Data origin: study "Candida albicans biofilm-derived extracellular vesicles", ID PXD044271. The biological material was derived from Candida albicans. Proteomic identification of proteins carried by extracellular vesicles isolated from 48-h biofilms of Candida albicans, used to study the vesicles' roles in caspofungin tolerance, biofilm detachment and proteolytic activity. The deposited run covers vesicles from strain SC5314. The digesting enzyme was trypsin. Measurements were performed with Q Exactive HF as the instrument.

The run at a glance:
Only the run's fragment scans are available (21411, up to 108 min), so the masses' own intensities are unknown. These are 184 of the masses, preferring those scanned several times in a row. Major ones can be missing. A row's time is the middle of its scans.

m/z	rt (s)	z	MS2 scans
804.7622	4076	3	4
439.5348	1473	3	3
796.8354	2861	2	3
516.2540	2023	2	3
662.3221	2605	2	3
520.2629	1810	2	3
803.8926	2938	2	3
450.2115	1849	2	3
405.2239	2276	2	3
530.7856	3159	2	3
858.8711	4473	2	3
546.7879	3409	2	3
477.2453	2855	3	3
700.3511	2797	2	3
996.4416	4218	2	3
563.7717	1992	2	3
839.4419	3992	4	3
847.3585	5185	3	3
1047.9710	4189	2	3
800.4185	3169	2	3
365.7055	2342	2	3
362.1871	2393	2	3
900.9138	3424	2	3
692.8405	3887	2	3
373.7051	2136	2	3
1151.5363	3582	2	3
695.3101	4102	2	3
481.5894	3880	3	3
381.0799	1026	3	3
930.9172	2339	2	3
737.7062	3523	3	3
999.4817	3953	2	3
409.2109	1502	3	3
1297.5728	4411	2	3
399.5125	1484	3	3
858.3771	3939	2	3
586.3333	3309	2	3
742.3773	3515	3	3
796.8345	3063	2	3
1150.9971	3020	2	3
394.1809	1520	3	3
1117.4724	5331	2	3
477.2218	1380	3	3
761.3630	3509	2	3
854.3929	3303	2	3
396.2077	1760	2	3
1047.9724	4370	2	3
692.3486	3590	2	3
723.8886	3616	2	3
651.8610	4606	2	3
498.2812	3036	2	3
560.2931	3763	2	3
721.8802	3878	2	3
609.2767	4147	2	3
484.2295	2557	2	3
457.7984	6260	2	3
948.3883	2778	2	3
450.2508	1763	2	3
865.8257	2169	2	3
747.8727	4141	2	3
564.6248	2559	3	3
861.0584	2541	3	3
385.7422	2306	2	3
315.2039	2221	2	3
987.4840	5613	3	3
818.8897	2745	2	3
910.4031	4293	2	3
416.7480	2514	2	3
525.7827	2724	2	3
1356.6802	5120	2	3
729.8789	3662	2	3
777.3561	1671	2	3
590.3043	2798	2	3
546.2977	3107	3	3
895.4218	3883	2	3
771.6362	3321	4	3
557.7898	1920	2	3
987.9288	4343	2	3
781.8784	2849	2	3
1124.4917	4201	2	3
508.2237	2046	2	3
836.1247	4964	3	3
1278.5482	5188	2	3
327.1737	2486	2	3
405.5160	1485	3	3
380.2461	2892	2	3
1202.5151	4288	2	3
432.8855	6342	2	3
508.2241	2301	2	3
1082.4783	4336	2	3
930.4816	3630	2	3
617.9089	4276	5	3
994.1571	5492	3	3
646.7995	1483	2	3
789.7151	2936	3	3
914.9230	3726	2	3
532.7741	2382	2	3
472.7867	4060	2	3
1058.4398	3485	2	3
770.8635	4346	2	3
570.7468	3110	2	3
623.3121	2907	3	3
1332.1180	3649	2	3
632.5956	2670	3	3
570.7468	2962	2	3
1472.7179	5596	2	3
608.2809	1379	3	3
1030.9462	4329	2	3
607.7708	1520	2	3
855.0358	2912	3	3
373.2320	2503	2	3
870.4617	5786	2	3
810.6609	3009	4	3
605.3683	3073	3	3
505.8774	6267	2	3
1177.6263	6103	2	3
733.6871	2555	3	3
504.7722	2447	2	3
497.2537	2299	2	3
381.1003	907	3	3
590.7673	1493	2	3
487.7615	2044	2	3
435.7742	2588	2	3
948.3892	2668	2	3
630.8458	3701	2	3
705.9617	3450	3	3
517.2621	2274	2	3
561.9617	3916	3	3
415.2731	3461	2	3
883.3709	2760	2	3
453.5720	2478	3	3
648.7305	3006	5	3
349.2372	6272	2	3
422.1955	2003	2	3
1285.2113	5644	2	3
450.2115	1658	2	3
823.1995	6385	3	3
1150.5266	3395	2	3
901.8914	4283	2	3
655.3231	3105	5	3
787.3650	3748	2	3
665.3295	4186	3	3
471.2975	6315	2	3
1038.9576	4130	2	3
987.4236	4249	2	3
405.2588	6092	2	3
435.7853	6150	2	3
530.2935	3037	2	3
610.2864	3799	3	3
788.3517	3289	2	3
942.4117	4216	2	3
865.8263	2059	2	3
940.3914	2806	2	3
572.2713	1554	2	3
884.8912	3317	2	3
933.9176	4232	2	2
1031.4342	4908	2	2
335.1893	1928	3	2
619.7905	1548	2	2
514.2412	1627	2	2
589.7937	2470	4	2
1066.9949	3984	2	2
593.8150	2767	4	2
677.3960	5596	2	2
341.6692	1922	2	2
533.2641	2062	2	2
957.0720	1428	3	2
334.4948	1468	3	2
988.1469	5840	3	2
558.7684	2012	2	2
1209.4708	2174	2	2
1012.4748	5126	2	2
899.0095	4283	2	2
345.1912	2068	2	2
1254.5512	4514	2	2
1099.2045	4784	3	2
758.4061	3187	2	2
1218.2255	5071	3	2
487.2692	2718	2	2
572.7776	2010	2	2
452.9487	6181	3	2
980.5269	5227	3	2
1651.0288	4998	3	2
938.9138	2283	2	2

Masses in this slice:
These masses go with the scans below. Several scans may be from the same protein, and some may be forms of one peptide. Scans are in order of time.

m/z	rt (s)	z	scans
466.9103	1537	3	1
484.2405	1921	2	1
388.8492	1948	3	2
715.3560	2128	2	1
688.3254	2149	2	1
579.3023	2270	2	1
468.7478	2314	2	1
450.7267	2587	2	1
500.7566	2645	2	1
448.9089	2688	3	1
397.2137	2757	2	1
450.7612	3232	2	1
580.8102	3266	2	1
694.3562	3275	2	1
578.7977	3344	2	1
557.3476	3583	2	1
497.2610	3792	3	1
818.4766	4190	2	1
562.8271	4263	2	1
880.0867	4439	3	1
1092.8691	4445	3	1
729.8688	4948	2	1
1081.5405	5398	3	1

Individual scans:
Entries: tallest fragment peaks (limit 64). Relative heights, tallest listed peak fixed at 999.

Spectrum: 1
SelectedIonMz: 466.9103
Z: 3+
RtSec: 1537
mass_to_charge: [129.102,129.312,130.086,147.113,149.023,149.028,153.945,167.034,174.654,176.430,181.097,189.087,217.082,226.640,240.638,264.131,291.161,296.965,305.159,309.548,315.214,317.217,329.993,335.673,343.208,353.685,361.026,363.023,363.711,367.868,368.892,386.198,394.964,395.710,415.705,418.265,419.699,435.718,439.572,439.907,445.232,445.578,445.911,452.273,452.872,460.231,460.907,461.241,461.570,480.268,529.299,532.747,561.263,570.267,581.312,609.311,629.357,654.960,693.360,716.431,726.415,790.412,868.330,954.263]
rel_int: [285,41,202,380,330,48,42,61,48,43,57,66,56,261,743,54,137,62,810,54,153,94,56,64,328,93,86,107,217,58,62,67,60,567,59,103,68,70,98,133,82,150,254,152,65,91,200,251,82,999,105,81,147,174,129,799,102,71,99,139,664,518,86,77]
Suggested sequence: RSVHEPM[Oxidation]QTGLK 99%
Protein: ATP synthase subunit alpha (ATP1, A0A1D8PDC4)
Marked peaks:
- y1-H2O, 129.102
- y1-NH3, 130.086
- y1, 147.113
- b4²⁺, 240.638
- b5²⁺, 305.159
- a3, 315.214
- y3, 317.217
- b3, 343.208
- b6²⁺, 353.685
- y7-CH4SO²⁺, 363.711
- y7²⁺, 395.710
- y4, 418.265
- p-CH4SO³⁺, 445.578
- a4, 452.273
- y8²⁺, 460.231
- p-H2O³⁺, 460.907
- p-H2O³⁺ iso1, 461.241
- b4, 480.268
- y5-NH3, 529.299
- b9-H2O²⁺, 532.747
- b10-H2O²⁺, 561.263
- b10²⁺, 570.267
- a5, 581.312
- b5, 609.311
- y6, 693.360
- y7-CH4SO, 726.415
- y7, 790.412

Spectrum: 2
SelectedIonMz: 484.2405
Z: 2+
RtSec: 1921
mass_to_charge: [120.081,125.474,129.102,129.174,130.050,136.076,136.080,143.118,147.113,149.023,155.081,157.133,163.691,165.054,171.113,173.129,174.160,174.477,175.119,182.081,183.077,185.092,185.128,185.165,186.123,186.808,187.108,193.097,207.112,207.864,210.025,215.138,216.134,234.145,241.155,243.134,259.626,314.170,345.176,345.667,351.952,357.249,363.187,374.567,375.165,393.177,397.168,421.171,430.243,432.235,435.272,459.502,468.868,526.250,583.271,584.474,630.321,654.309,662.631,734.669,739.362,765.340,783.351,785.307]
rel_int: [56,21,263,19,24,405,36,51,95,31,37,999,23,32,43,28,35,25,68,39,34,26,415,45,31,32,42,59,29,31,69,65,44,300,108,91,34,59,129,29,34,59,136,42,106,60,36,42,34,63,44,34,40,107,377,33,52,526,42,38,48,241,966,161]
Suggested sequence: ALEAGYESK 99%
Protein: Crg1p (CRG1, A0A1D8PSY8)
Marked peaks:
- y1-H2O, 129.102
- Y immonium, 136.076
- y1, 147.113
- a2, 157.133
- b2, 185.128
- internal-LE-CO, 215.138
- y2-H2O, 216.134
- y2, 234.145
- internal-LE, 243.134
- b3, 314.170
- y3-H2O, 345.176
- y3, 363.187
- internal-EAGY, 421.171
- y4, 526.250
- y5, 583.271
- y6, 654.309
- y7-H2O, 765.340
- y7, 783.351

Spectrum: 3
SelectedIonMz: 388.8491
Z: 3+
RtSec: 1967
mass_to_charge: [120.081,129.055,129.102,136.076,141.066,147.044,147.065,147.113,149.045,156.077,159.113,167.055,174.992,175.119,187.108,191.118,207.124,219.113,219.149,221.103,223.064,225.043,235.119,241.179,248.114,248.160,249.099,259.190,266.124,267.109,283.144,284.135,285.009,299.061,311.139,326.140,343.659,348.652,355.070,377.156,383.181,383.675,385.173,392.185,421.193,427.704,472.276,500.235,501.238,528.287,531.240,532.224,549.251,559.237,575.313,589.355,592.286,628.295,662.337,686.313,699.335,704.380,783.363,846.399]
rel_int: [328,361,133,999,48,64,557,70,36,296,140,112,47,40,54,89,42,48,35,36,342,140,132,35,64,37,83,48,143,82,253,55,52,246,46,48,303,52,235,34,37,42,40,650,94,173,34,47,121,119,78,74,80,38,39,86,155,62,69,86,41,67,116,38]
Suggested sequence: none found

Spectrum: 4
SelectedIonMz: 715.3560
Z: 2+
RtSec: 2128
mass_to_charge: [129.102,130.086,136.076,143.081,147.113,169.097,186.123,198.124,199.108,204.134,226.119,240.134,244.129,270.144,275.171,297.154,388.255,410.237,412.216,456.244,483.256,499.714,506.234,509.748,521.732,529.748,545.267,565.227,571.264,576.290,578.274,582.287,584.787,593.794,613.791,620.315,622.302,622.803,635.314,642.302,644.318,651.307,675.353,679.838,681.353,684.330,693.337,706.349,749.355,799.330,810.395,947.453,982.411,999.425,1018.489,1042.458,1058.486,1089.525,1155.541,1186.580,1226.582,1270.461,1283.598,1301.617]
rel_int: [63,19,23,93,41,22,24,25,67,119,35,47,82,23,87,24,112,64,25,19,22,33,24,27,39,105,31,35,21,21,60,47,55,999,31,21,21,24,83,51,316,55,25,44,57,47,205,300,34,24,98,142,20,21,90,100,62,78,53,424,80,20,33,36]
Suggested sequence: unknown

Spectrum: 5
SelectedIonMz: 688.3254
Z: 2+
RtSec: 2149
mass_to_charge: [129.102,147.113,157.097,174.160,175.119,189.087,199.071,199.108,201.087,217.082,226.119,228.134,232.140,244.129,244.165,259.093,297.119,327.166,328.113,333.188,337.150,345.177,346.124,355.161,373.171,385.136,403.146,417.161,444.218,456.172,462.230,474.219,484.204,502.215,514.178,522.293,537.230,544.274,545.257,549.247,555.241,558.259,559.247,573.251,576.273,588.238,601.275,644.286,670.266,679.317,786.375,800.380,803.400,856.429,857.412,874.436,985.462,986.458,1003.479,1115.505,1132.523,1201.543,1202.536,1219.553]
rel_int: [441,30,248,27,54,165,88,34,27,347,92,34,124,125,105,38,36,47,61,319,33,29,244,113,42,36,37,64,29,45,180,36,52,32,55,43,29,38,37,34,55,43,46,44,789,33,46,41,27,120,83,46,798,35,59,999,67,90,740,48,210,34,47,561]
Suggested sequence: GVSEEANLNETGR 99%
Protein: ATP synthase subunit alpha (ATP1, A0A1D8PDC4)
Marked peaks:
- a2, 129.102
- b2, 157.097
- y1, 175.119
- internal-SE-CO, 189.087
- internal-SE-H2O, 199.071
- internal-EA, 201.087
- internal-SE, 217.082
- b3-H2O, 226.119
- internal-NL, 228.134
- y2, 232.140
- b3, 244.129
- internal-EE, 259.093
- internal-SEE-H2O, 328.113
- y3, 333.188
- a4, 345.177
- internal-SEE, 346.124
- b4-H2O, 355.161
- b4, 373.171
- internal-SEEA, 417.161
- y4-H2O, 444.218
- y4, 462.230
- a5, 474.219
- b5-H2O, 484.204
- b5, 502.215
- a6, 545.257
- b6-H2O, 555.241
- y5-H2O, 558.259
- y5-NH3, 559.247
- b6, 573.251
- y5, 576.273
- y11-H2O²⁺, 601.275
- b7-NH3, 670.266
- p-H2O²⁺, 679.317
- y7-NH3, 786.375
- b8, 800.380
- y7, 803.400
- y8-H2O, 856.429
- y8-NH3, 857.412
- y8, 874.436
- y9-H2O, 985.462
- y9-NH3, 986.458
- y9, 1003.479
- y10-NH3, 1115.505
- y10, 1132.523
- b12, 1201.543
- y11-NH3, 1202.536
- y11, 1219.553

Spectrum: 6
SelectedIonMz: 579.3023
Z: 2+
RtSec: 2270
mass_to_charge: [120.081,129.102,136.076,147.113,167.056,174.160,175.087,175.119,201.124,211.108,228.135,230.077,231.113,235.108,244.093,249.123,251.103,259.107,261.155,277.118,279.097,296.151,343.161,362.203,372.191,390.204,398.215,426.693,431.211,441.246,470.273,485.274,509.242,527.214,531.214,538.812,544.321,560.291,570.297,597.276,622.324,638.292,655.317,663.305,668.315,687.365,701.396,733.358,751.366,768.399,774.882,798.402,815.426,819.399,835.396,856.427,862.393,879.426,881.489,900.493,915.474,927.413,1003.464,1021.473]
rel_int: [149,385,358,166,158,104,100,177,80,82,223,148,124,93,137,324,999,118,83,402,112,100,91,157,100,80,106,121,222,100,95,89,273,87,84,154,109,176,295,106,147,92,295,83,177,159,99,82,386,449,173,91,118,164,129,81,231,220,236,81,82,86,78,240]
Suggested sequence: EFILEQHNK 90%
Protein: Acyl-protein thioesterase 1 (CAALFM_C502400WA, Q5AGD1)
Marked peaks:
- F immonium, 120.081
- y1-H2O, 129.102
- y1, 147.113
- a2, 249.123
- b2-H2O, 259.107
- y2, 261.155
- b2, 277.118
- a3, 362.203
- b3-H2O, 372.191
- b3, 390.204
- y3, 398.215
- y7²⁺, 441.246
- b4-H2O, 485.274
- y4-NH3, 509.242
- p-H2O²⁺, 570.297
- y5-NH3, 638.292
- y5, 655.317
- y6-NH3, 751.366
- y6, 768.399
- y7, 881.489

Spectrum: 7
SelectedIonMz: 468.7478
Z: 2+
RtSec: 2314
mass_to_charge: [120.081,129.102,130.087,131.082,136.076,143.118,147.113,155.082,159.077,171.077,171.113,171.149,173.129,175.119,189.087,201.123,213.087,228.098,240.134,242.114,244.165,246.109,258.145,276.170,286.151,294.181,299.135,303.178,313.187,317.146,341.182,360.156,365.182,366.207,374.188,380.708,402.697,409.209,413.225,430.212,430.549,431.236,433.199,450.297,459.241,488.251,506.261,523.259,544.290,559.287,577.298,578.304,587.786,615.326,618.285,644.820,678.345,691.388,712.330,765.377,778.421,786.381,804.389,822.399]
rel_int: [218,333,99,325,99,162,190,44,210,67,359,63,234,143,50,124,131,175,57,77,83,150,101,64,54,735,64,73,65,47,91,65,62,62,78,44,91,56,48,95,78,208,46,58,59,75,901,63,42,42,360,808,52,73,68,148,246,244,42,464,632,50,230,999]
Suggested sequence: SASLFQQR 98%
Protein: Large ribosomal subunit protein eL24 (RPL24A, Q5A6A1)
Marked peaks:
- F immonium, 120.081
- a2, 131.082
- b2, 159.077
- y1, 175.119
- b3-H2O, 228.098
- b3, 246.109
- y2-NH3, 286.151
- y2, 303.178
- b4-H2O, 341.182
- y6-H2O²⁺, 380.708
- y3-H2O, 413.225
- y3, 431.236
- b5-H2O, 488.251
- b5, 506.261
- y4, 578.304
- y5, 691.388
- y6, 778.421
Probably mixed in: LGSTAPDFK, 2+, precursor 468.25. Ions: y1 147.113, b2 171.113, b3 258.145, y2 294.181, y3 409.209, y5 577.298, y6 678.345, y7 765.377, y8 822.399

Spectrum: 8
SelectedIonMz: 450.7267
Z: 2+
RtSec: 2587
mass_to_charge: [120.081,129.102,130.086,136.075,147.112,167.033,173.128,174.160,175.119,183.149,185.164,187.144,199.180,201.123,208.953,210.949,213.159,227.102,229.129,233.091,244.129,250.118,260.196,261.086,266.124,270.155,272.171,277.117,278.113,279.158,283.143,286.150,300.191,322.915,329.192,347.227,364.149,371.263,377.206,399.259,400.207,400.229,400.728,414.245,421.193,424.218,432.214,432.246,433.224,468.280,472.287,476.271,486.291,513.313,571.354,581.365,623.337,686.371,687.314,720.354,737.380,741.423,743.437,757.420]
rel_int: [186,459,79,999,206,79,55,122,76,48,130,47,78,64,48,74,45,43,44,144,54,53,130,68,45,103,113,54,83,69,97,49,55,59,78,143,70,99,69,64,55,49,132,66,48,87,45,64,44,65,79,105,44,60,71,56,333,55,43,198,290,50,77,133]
Suggested sequence: YNFESIK 99%
Protein: Autophagy-related protein 27 (ATG27, Q5A5S7)
Marked peaks:
- F immonium, 120.081
- y1-H2O, 129.102
- y1-NH3, 130.086
- Y immonium, 136.075
- y1, 147.112
- internal-SI-CO, 173.128
- internal-SI, 201.123
- a2, 250.118
- y2, 260.196
- b2-NH3, 261.086
- internal-FE, 277.117
- b2, 278.113
- y3, 347.227
- internal-FES, 364.149
- y4, 476.271
- y5, 623.337
- y6-NH3, 720.354
- y6, 737.380

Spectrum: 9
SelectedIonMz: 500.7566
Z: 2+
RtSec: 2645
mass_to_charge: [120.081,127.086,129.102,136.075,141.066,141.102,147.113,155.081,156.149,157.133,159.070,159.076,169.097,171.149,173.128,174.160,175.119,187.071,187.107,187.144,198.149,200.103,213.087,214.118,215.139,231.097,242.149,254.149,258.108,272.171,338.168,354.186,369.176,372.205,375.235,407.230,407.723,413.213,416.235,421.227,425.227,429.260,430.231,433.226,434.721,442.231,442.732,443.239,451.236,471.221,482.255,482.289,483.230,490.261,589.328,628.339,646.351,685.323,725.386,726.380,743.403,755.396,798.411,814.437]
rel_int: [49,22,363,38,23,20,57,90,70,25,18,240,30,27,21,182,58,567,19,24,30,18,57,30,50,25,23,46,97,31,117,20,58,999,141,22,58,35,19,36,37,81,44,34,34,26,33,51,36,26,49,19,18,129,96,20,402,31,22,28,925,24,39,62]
Suggested sequence: no reliable match

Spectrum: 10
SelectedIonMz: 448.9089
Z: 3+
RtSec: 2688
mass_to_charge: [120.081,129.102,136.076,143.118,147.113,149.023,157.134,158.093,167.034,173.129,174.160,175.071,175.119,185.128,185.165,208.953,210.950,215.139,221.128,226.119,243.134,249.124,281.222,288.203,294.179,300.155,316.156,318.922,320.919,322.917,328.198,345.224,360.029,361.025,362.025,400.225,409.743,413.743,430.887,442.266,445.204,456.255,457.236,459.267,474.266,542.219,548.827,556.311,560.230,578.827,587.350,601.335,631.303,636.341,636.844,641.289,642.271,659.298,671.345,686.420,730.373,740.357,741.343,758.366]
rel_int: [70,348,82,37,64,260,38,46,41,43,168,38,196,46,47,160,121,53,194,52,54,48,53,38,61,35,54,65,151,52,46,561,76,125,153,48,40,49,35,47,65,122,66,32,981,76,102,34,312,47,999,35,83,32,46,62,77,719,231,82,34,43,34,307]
Suggested sequence: DSNKDVVIEGLR 99%
Protein: Large ribosomal subunit protein uL16 (RPL10, Q5AIB8)
Marked peaks:
- y1-NH3, 158.093
- a2, 175.071
- y1, 175.119
- internal-IE-CO, 215.139
- internal-IE, 243.134
- y2, 288.203
- y5²⁺, 294.179
- internal-IEG, 300.155
- y3-NH3, 328.198
- y3, 345.224
- internal-KDVV, 442.266
- b4, 445.204
- y4-H2O, 456.255
- y4-NH3, 457.236
- y4, 474.266
- b5-H2O, 542.219
- b5, 560.230
- y5, 587.350
- a6, 631.303
- b6-H2O, 641.289
- b6-NH3, 642.271
- b6, 659.298
- y6, 686.420
- a7, 730.373
- b7-H2O, 740.357
- b7-NH3, 741.343
- b7, 758.366

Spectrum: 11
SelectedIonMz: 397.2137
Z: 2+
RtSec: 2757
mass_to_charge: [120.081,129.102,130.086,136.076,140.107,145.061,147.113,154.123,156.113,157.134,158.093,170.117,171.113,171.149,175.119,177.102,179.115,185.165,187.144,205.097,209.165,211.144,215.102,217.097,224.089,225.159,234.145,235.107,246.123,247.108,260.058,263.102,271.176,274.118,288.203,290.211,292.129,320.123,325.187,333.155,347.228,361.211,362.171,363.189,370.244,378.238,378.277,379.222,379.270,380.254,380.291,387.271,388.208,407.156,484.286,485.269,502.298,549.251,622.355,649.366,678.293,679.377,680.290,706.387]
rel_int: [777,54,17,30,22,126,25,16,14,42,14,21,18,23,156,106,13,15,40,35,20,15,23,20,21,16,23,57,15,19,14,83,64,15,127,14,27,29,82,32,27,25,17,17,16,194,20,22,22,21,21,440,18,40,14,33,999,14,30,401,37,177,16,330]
Suggested sequence: YGADVIR 50%
Protein: leucine--tRNA ligase (NAM2, A0A1D8PQ56), if the peptide is right
Marked peaks:
- Y immonium, 136.076
- y1-NH3, 158.093
- y1, 175.119
- y2-NH3, 271.176
- b3-H2O, 274.118
- y2, 288.203
- b3, 292.129
- y3-NH3, 370.244
- y3, 387.271
- p-H2O²⁺, 388.208
- b4, 407.156
- y4-H2O, 484.286
- y4-NH3, 485.269
- y4, 502.298

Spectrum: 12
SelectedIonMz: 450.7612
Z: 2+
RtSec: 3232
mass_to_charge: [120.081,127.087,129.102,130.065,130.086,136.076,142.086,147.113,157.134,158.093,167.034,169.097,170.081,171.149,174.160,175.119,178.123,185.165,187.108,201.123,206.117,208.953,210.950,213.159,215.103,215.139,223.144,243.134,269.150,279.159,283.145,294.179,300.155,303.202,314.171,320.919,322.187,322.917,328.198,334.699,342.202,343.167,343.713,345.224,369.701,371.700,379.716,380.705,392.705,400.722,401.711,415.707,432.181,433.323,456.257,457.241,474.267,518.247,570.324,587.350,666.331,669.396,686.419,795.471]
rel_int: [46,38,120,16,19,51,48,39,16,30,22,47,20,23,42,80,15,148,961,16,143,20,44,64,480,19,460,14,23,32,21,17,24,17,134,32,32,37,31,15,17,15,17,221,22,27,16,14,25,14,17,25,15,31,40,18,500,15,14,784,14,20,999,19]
Relative to scan 10, this peptide measures about 444.20 Da lighter. Recurring here: that scan's y1, y3, y4, y5, y5²⁺ and y6. Shifted by that mass: that scan's b6 to 215.103 (b2 here), b7 to 314.171 (b3 here).
Suggested sequence: DVVIEGLR 85%
Protein: Large ribosomal subunit protein uL16 (RPL10, Q5AIB8)
Marked peaks:
- y1-NH3, 158.093
- y1, 175.119
- internal-VI-CO, 185.165
- a2, 187.108
- internal-VI, 213.159
- b2, 215.103
- internal-IE-CO, 215.139
- internal-IE, 243.134
- y5²⁺, 294.179
- internal-IEG, 300.155
- b3, 314.171
- y3-NH3, 328.198
- internal-VIE, 342.202
- y6²⁺, 343.713
- y3, 345.224
- y4-H2O, 456.257
- y4-NH3, 457.241
- y4, 474.267
- y5-NH3, 570.324
- y5, 587.350
- y6-NH3, 669.396
- y6, 686.419

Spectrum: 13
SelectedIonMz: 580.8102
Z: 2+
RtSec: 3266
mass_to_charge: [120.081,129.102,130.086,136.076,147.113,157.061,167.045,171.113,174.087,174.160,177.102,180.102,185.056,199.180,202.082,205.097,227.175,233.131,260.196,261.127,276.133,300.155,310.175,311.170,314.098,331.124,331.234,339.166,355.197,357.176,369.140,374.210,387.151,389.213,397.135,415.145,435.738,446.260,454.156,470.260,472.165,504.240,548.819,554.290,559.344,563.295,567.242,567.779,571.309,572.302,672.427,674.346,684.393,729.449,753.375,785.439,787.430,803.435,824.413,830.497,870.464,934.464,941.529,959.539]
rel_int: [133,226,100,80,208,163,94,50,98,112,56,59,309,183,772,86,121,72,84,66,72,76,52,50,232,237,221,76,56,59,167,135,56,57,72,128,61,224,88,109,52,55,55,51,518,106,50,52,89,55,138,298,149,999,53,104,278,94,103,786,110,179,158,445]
Suggested sequence: SNETGILDAIK 99%
Protein: ATP synthase subunit alpha (ATP1, A0A1D8PDC4)
Marked peaks:
- y1-H2O, 129.102
- y1-NH3, 130.086
- y1, 147.113
- internal-GI, 171.113
- a2, 174.087
- b2-NH3, 185.056
- internal-IL-CO, 199.180
- b2, 202.082
- internal-IL, 227.175
- y2, 260.196
- internal-LDA, 300.155
- b3-NH3, 314.098
- b3, 331.124
- y3, 331.234
- b4-NH3, 415.145
- y4, 446.260
- b5-NH3, 472.165
- y5, 559.344
- p-NH3²⁺, 572.302
- y6, 672.427
- y7, 729.449
- y8, 830.497
- y9-H2O, 941.529
- y9, 959.539

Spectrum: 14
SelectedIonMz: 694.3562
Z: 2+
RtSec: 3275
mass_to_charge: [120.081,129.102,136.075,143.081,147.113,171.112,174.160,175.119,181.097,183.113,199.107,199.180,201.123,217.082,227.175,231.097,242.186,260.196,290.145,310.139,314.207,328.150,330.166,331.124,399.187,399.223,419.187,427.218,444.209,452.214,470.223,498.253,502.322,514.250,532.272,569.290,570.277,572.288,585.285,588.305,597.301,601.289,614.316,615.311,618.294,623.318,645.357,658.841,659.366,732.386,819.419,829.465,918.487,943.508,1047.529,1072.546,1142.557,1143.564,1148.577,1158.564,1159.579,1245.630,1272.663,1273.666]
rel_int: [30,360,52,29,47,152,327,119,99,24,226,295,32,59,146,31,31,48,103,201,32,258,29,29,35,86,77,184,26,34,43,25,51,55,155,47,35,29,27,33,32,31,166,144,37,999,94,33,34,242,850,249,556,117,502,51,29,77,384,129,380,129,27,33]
Suggested sequence: AAPTEVSSILEDR 99%
Protein: ATP synthase subunit alpha (ATP1, A0A1D8PDC4)
Marked peaks:
- b2, 143.081
- internal-PT-CO, 171.112
- y1, 175.119
- internal-PT-H2O, 181.097
- internal-SI-H2O, 183.113
- internal-PT, 199.107
- internal-SI, 201.123
- internal-TE, 231.097
- y2, 290.145
- internal-PTE-H2O, 310.139
- internal-PTE, 328.150
- internal-TEV, 330.166
- internal-APTE, 399.187
- y3, 419.187
- internal-PTEV, 427.218
- b5-H2O, 452.214
- b5, 470.223
- internal-PTEVS, 514.250
- y4, 532.272
- b6, 569.290
- y11-H2O²⁺, 614.316
- y11²⁺, 623.318
- y5, 645.357
- y12²⁺, 658.841
- y6, 732.386
- y7, 819.419
- y8, 918.487
- y9, 1047.529
- y10, 1148.577
- y11, 1245.630
Probably mixed in: ILSENPTELELK, 2+, precursor 693.38. Ions: y1 147.113, b2 227.175, y2 260.196, b3 314.207, y4 502.322, y7 829.465, y8 943.508, y9 1072.546, y10 1159.579, y11 1272.663

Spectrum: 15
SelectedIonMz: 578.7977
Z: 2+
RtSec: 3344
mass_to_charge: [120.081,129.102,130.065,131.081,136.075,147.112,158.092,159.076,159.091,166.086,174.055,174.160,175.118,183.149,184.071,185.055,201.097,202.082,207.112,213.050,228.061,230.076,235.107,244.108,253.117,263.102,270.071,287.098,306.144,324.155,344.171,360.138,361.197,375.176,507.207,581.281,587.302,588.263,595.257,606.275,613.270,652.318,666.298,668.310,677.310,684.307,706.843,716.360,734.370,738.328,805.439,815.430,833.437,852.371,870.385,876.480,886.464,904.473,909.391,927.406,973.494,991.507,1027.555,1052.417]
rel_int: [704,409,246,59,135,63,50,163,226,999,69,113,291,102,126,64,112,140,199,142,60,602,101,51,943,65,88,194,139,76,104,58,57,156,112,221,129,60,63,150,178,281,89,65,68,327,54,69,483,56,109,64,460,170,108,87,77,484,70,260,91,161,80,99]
Suggested sequence: KVTEEFVASF 99%
Protein: ATP synthase subunit alpha (ATP1, A0A1D8PDC4)
Marked peaks:
- F immonium, 120.081
- internal-AS-CO, 131.081
- internal-AS, 159.076
- y1, 166.086
- y2-H2O, 235.107
- y2, 253.117
- y3-H2O, 306.144
- y3, 324.155
- internal-TEE, 360.138
- internal-TEEF, 507.207
- b5, 587.302
- b6-H2O, 716.360
- b6, 734.370
- a7, 805.439
- b7-H2O, 815.430
- b7, 833.437
- a8, 876.480
- b8-H2O, 886.464
- b8, 904.473
- b9-H2O, 973.494
- b9, 991.507

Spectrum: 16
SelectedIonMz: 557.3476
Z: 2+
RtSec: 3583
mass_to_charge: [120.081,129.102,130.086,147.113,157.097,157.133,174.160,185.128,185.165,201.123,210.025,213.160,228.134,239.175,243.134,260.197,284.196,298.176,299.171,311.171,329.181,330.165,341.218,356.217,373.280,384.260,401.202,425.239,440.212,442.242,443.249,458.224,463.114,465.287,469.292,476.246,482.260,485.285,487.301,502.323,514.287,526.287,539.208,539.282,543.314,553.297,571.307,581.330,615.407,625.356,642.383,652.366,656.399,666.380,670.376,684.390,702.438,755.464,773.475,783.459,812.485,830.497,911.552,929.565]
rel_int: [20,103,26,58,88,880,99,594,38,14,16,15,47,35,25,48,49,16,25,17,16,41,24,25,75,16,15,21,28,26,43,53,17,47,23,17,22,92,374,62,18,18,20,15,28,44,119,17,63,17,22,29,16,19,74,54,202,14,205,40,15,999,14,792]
Suggested sequence: AIVGASLELIK 99%
Protein: Large ribosomal subunit protein eL24 (RPL24A, Q5A6A1)
Marked peaks:
- y1-H2O, 129.102
- y1-NH3, 130.086
- y1, 147.113
- internal-VG, 157.097
- a2, 157.133
- b2, 185.128
- internal-IV-CO, 185.165
- internal-SL, 201.123
- internal-IV, 213.160
- internal-VGA, 228.134
- internal-LE, 243.134
- y2, 260.197
- b3, 284.196
- internal-GASL, 329.181
- internal-SLE, 330.165
- b4, 341.218
- internal-LEL, 356.217
- y3, 373.280
- internal-ASLE, 401.202
- internal-SLEL, 443.249
- y9²⁺, 465.287
- y4, 502.323
- y5, 615.407
- y6, 702.438
- y7-H2O, 755.464
- y7, 773.475
- y8-H2O, 812.485
- y8, 830.497
- y9-H2O, 911.552
- y9, 929.565

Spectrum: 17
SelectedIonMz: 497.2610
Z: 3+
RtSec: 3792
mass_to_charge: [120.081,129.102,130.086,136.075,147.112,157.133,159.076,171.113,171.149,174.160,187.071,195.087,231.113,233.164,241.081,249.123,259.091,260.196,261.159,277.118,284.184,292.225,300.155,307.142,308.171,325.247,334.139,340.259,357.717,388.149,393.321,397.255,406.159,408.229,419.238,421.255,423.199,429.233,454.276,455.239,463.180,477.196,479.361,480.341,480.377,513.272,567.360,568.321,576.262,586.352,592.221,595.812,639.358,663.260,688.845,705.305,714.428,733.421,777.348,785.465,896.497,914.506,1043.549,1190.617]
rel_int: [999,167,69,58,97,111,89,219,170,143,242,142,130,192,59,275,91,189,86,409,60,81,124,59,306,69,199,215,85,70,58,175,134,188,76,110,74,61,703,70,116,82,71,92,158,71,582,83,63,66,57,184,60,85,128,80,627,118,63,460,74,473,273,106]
Suggested sequence: IGEFEEAFLGHLK 99%
Protein: ATP synthase subunit alpha (ATP1, A0A1D8PDC4)
Marked peaks:
- F immonium, 120.081
- y1-H2O, 129.102
- y1-NH3, 130.086
- y1, 147.112
- internal-GE-CO, 159.076
- b2, 171.113
- internal-GE, 187.071
- internal-GH, 195.087
- internal-FL-CO, 233.164
- internal-EE-H2O, 241.081
- internal-EF-CO, 249.123
- internal-EE, 259.091
- y2, 260.196
- internal-FL, 261.159
- internal-EF, 277.118
- y5²⁺, 284.184
- b3, 300.155
- internal-LGH, 308.171
- internal-GEF, 334.139
- y6²⁺, 357.717
- internal-EFE-H2O, 388.149
- y3, 397.255
- internal-EFE, 406.159
- internal-LGHL, 421.255
- y4, 454.276
- internal-FLGH, 455.239
- internal-GEFE, 463.180
- internal-FEEA, 477.196
- y9-H2O²⁺, 513.272
- y5, 567.360
- b5, 576.262
- y10²⁺, 595.812
- y12²⁺, 688.845
- b6, 705.305
- y6, 714.428
- y7, 785.465
- y8-H2O, 896.497
- y8, 914.506
- y9, 1043.549
- y10, 1190.617

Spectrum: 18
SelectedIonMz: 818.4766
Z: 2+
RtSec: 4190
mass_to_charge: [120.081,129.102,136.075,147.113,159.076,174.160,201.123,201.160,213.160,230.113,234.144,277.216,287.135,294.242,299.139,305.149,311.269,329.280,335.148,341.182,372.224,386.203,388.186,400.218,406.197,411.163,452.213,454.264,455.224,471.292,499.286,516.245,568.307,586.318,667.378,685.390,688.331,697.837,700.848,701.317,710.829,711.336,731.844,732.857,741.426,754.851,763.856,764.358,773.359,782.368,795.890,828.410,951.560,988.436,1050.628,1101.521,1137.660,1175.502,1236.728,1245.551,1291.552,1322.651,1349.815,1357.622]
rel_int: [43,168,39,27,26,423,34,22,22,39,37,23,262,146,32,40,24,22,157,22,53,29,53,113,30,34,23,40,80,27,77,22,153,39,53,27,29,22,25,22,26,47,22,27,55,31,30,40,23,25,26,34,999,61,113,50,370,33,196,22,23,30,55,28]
Suggested sequence: TGQIVSVPIGPELLGR 90%
Protein: ATP synthase subunit alpha (ATP1, A0A1D8PDC4)
Marked peaks:
- b2, 159.076
- internal-IV, 213.160
- b3, 287.135
- a4, 372.224
- b4, 400.218
- a5, 471.292
- b5, 499.286
- b6-H2O, 568.307
- b6, 586.318
- b7-H2O, 667.378
- b7, 685.390
- y7, 741.426
- y9, 951.560
- y10, 1050.628
- y11, 1137.660
- y12, 1236.728
- y13, 1349.815

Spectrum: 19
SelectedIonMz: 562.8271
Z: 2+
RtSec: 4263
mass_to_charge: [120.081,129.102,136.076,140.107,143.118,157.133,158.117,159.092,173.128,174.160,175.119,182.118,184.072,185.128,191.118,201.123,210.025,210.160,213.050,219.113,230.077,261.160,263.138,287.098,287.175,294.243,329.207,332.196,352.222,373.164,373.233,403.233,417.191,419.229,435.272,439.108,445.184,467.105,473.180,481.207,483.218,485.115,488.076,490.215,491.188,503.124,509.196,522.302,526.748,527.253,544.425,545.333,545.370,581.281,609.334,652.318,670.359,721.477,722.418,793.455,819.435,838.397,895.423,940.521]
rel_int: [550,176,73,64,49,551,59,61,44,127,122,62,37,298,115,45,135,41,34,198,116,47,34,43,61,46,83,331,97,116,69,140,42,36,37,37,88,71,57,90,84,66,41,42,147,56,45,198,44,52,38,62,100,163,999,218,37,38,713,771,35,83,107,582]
Suggested sequence: ALFAISSFIR 99%
Protein: Hsp70 nucleotide exchange factor FES1 (FES1, Q59NN8)
Marked peaks:
- F immonium, 120.081
- a2, 157.133
- internal-IS-CO, 173.128
- y1, 175.119
- b2, 185.128
- internal-FA-CO, 191.118
- internal-IS, 201.123
- internal-FA, 219.113
- internal-LF, 261.160
- b3, 332.196
- b4, 403.233
- internal-FAIS, 419.229
- y3, 435.272
- y4, 522.302
- y5, 609.334
- y6, 722.418
- y7, 793.455
- b8-H2O, 819.435
- y8, 940.521

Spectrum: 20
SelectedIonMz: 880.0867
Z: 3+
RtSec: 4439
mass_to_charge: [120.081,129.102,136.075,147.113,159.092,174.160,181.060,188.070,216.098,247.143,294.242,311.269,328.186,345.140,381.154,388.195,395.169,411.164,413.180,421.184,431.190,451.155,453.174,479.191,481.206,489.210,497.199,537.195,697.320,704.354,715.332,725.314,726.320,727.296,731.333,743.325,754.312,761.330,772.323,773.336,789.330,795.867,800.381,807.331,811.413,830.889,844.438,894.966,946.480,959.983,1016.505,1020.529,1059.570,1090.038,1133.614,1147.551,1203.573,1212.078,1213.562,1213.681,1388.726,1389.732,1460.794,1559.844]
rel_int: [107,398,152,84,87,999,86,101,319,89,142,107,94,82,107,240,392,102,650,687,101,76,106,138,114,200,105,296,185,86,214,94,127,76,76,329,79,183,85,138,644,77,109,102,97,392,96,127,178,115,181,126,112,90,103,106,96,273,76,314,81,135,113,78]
Suggested sequence: SQEDFNETEGLSELIELAQDDKK 99%
Protein: Hsp70 nucleotide exchange factor FES1 (FES1, Q59NN8)
Marked peaks:
- F immonium, 120.081
- y1-H2O, 129.102
- y1, 147.113
- b2, 216.098
- b3, 345.140
- y6, 704.354
- y15²⁺, 844.438
- y16²⁺, 894.966
- y8, 946.480
- y18²⁺, 1016.505
- y9, 1059.570
- y19²⁺, 1090.038
- y20²⁺, 1147.551
- y21-NH3²⁺, 1203.573
- y21²⁺, 1212.078
- y12, 1388.726
- y12 iso1, 1389.732

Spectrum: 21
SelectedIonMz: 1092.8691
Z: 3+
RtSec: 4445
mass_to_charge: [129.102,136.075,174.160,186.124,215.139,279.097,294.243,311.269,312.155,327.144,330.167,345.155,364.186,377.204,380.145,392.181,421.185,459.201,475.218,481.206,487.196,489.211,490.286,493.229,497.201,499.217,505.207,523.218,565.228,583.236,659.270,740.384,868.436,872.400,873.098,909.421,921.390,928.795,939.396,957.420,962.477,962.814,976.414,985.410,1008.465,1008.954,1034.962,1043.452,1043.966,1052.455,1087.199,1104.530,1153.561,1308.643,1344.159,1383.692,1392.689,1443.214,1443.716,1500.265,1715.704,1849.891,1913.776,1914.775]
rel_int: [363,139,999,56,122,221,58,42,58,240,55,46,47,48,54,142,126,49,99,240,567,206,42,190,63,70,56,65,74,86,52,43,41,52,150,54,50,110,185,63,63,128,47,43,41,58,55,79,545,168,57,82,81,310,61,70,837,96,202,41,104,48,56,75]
Suggested sequence: YDITPAPNVVELDRYEYGAELQSYLTEK 90%
Protein: Glutathione-disulfide reductase (CAALFM_C501560CA, Q59NQ2)
Marked peaks:
- y1-H2O, 129.102
- Y immonium, 136.075
- b2, 279.097
- internal-DIT-H2O, 312.155
- internal-DIT, 330.167
- a3, 364.186
- y3, 377.204
- b3, 392.181
- b4-H2O, 475.218
- y4, 490.286
- b4, 493.229
- y6, 740.384
- y7, 868.436
- y25³⁺, 962.477
- y25³⁺ iso1, 962.814
- p-NH3³⁺, 1087.199
- y19²⁺, 1153.561
- y22²⁺, 1308.643
- y23²⁺, 1344.159
- y24²⁺, 1392.689
- y25²⁺, 1443.214
- y25²⁺ iso1, 1443.716
- y15, 1849.891

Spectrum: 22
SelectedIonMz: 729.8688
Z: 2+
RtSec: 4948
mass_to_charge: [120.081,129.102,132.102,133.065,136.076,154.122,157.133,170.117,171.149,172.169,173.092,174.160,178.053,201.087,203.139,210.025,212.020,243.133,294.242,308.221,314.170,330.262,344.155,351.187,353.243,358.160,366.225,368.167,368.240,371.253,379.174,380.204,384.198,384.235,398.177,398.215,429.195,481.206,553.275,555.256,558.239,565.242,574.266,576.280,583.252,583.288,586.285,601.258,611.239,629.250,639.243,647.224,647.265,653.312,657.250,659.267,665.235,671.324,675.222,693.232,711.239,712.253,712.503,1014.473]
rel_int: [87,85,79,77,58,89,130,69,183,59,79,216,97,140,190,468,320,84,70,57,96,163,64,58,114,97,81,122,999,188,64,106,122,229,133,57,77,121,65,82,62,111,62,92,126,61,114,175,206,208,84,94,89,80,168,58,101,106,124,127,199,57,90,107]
Suggested sequence: AELDEISQQLEAI 90%
Protein: Tropomyosin (TPM2, A0A1D8PTR7)
Marked peaks:
- y1, 132.102
- a2, 173.092
- b2, 201.087
- y2, 203.139
- b3, 314.170
- b4, 429.195
- b5, 558.239
- b6-H2O, 653.312
- b6, 671.324
- b9, 1014.473

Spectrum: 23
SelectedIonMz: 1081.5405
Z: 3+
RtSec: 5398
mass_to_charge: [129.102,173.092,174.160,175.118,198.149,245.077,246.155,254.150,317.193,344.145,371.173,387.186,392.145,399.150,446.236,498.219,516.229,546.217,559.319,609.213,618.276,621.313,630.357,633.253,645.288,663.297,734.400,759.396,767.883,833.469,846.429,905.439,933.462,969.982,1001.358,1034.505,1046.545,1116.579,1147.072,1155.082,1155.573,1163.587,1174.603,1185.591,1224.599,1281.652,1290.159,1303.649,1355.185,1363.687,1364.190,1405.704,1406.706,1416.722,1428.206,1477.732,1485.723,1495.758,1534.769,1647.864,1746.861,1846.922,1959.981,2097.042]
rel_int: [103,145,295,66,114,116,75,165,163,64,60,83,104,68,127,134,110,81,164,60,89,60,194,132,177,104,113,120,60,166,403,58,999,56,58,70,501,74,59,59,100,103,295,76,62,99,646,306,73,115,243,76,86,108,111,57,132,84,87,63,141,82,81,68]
Suggested sequence: ATVDEFPLC[Carbamidomethyl]IHLVSNELEQLSSEALEAAR isolated at M+1 99%
Protein: Large ribosomal subunit protein uL16 (RPL10, Q5AIB8)
Marked peaks:
- b2, 173.092
- y1, 175.118
- internal-DE, 245.077
- y2, 246.155
- b3-H2O, 254.150
- y3, 317.193
- internal-VDE, 344.145
- internal-PLC[Carbamidomethyl], 371.173
- b4, 387.186
- internal-DEF, 392.145
- y4, 446.236
- b5-H2O, 498.219
- b5, 516.229
- y5, 559.319
- internal-PLC[Carbamidomethyl]IH, 621.313
- y6, 630.357
- b6-H2O, 645.288
- b6, 663.297
- internal-PLC[Carbamidomethyl]IHL, 734.400
- y7, 759.396
- y8, 846.429
- y9, 933.462
- b17²⁺, 969.982
- b18²⁺, 1034.505
- y10, 1046.545
- b20²⁺, 1155.082
- b20²⁺ iso1, 1155.573
- y11, 1174.603
- y23-NH3²⁺, 1281.652
- y23²⁺, 1290.159
- y12, 1303.649
- y24-NH3²⁺, 1355.185
- y24²⁺, 1363.687
- y24²⁺ iso1, 1364.190
- y13, 1416.722
- y25²⁺, 1428.206
- y26²⁺, 1485.723
- b13, 1495.758
- y16, 1746.861

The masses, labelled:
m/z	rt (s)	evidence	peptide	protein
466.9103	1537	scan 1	RSVHEPM[Oxidation]QTGLK	ATP1
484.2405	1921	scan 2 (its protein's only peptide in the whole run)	ALEAGYESK	CRG1 (rests on one peptide)
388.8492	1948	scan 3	unlabelled	-
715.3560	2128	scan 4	unlabelled	-
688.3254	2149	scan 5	GVSEEANLNETGR	ATP1
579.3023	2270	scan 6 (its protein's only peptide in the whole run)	EFILEQHNK	CAALFM_C502400WA (rests on one peptide)
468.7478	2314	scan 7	SASLFQQR	RPL24A
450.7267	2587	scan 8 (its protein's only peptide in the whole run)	YNFESIK	ATG27 (rests on one peptide)
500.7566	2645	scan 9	unlabelled	-
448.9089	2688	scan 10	DSNKDVVIEGLR	RPL10
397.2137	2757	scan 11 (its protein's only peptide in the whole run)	YGADVIR (only a guess)	NAM2, if the peptide is right (rests on one peptide)
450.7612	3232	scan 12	DVVIEGLR	RPL10
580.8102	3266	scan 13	SNETGILDAIK	ATP1
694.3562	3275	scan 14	AAPTEVSSILEDR	ATP1
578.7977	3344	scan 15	KVTEEFVASF	ATP1
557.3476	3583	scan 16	AIVGASLELIK	RPL24A
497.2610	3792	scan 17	IGEFEEAFLGHLK	ATP1
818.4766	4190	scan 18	TGQIVSVPIGPELLGR	ATP1
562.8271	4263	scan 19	ALFAISSFIR	FES1
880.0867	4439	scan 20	SQEDFNETEGLSELIELAQDDKK	FES1
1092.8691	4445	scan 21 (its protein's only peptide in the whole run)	YDITPAPNVVELDRYEYGAELQSYLTEK	Glutathione-disulfide reductase (Q59NQ2) (rests on one peptide)
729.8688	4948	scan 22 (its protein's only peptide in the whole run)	AELDEISQQLEAI	TPM2 (rests on one peptide)
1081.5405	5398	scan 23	ATVDEFPLC[Carbamidomethyl]IHLVSNELEQLSSEALEAAR isolated at M+1	RPL10

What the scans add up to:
- Scans 1, 5, 13, 14, 15, 17 and 18: 7 peptides of ATP synthase subunit alpha (ATP1, A0A1D8PDC4). These scans cover residues 41-53, 56-68, 129-144, 178-189, 499-522 and 537-546 of its 546 residues.
- Scans 7 and 16: 2 peptides of Large ribosomal subunit protein eL24 (RPL24A, Q5A6A1). These scans cover residues 36-43 and 81-91 of its 155 residues.
- Scans 10, 12 and 23: 3 peptides of Large ribosomal subunit protein uL16 (RPL10, Q5AIB8). These scans cover residues 41-69 and 142-153 of its 220 residues.
- Scans 19 and 20: 2 peptides of Hsp70 nucleotide exchange factor FES1 (FES1, Q59NN8). These scans cover residues 120-142 and 149-158 of its 284 residues.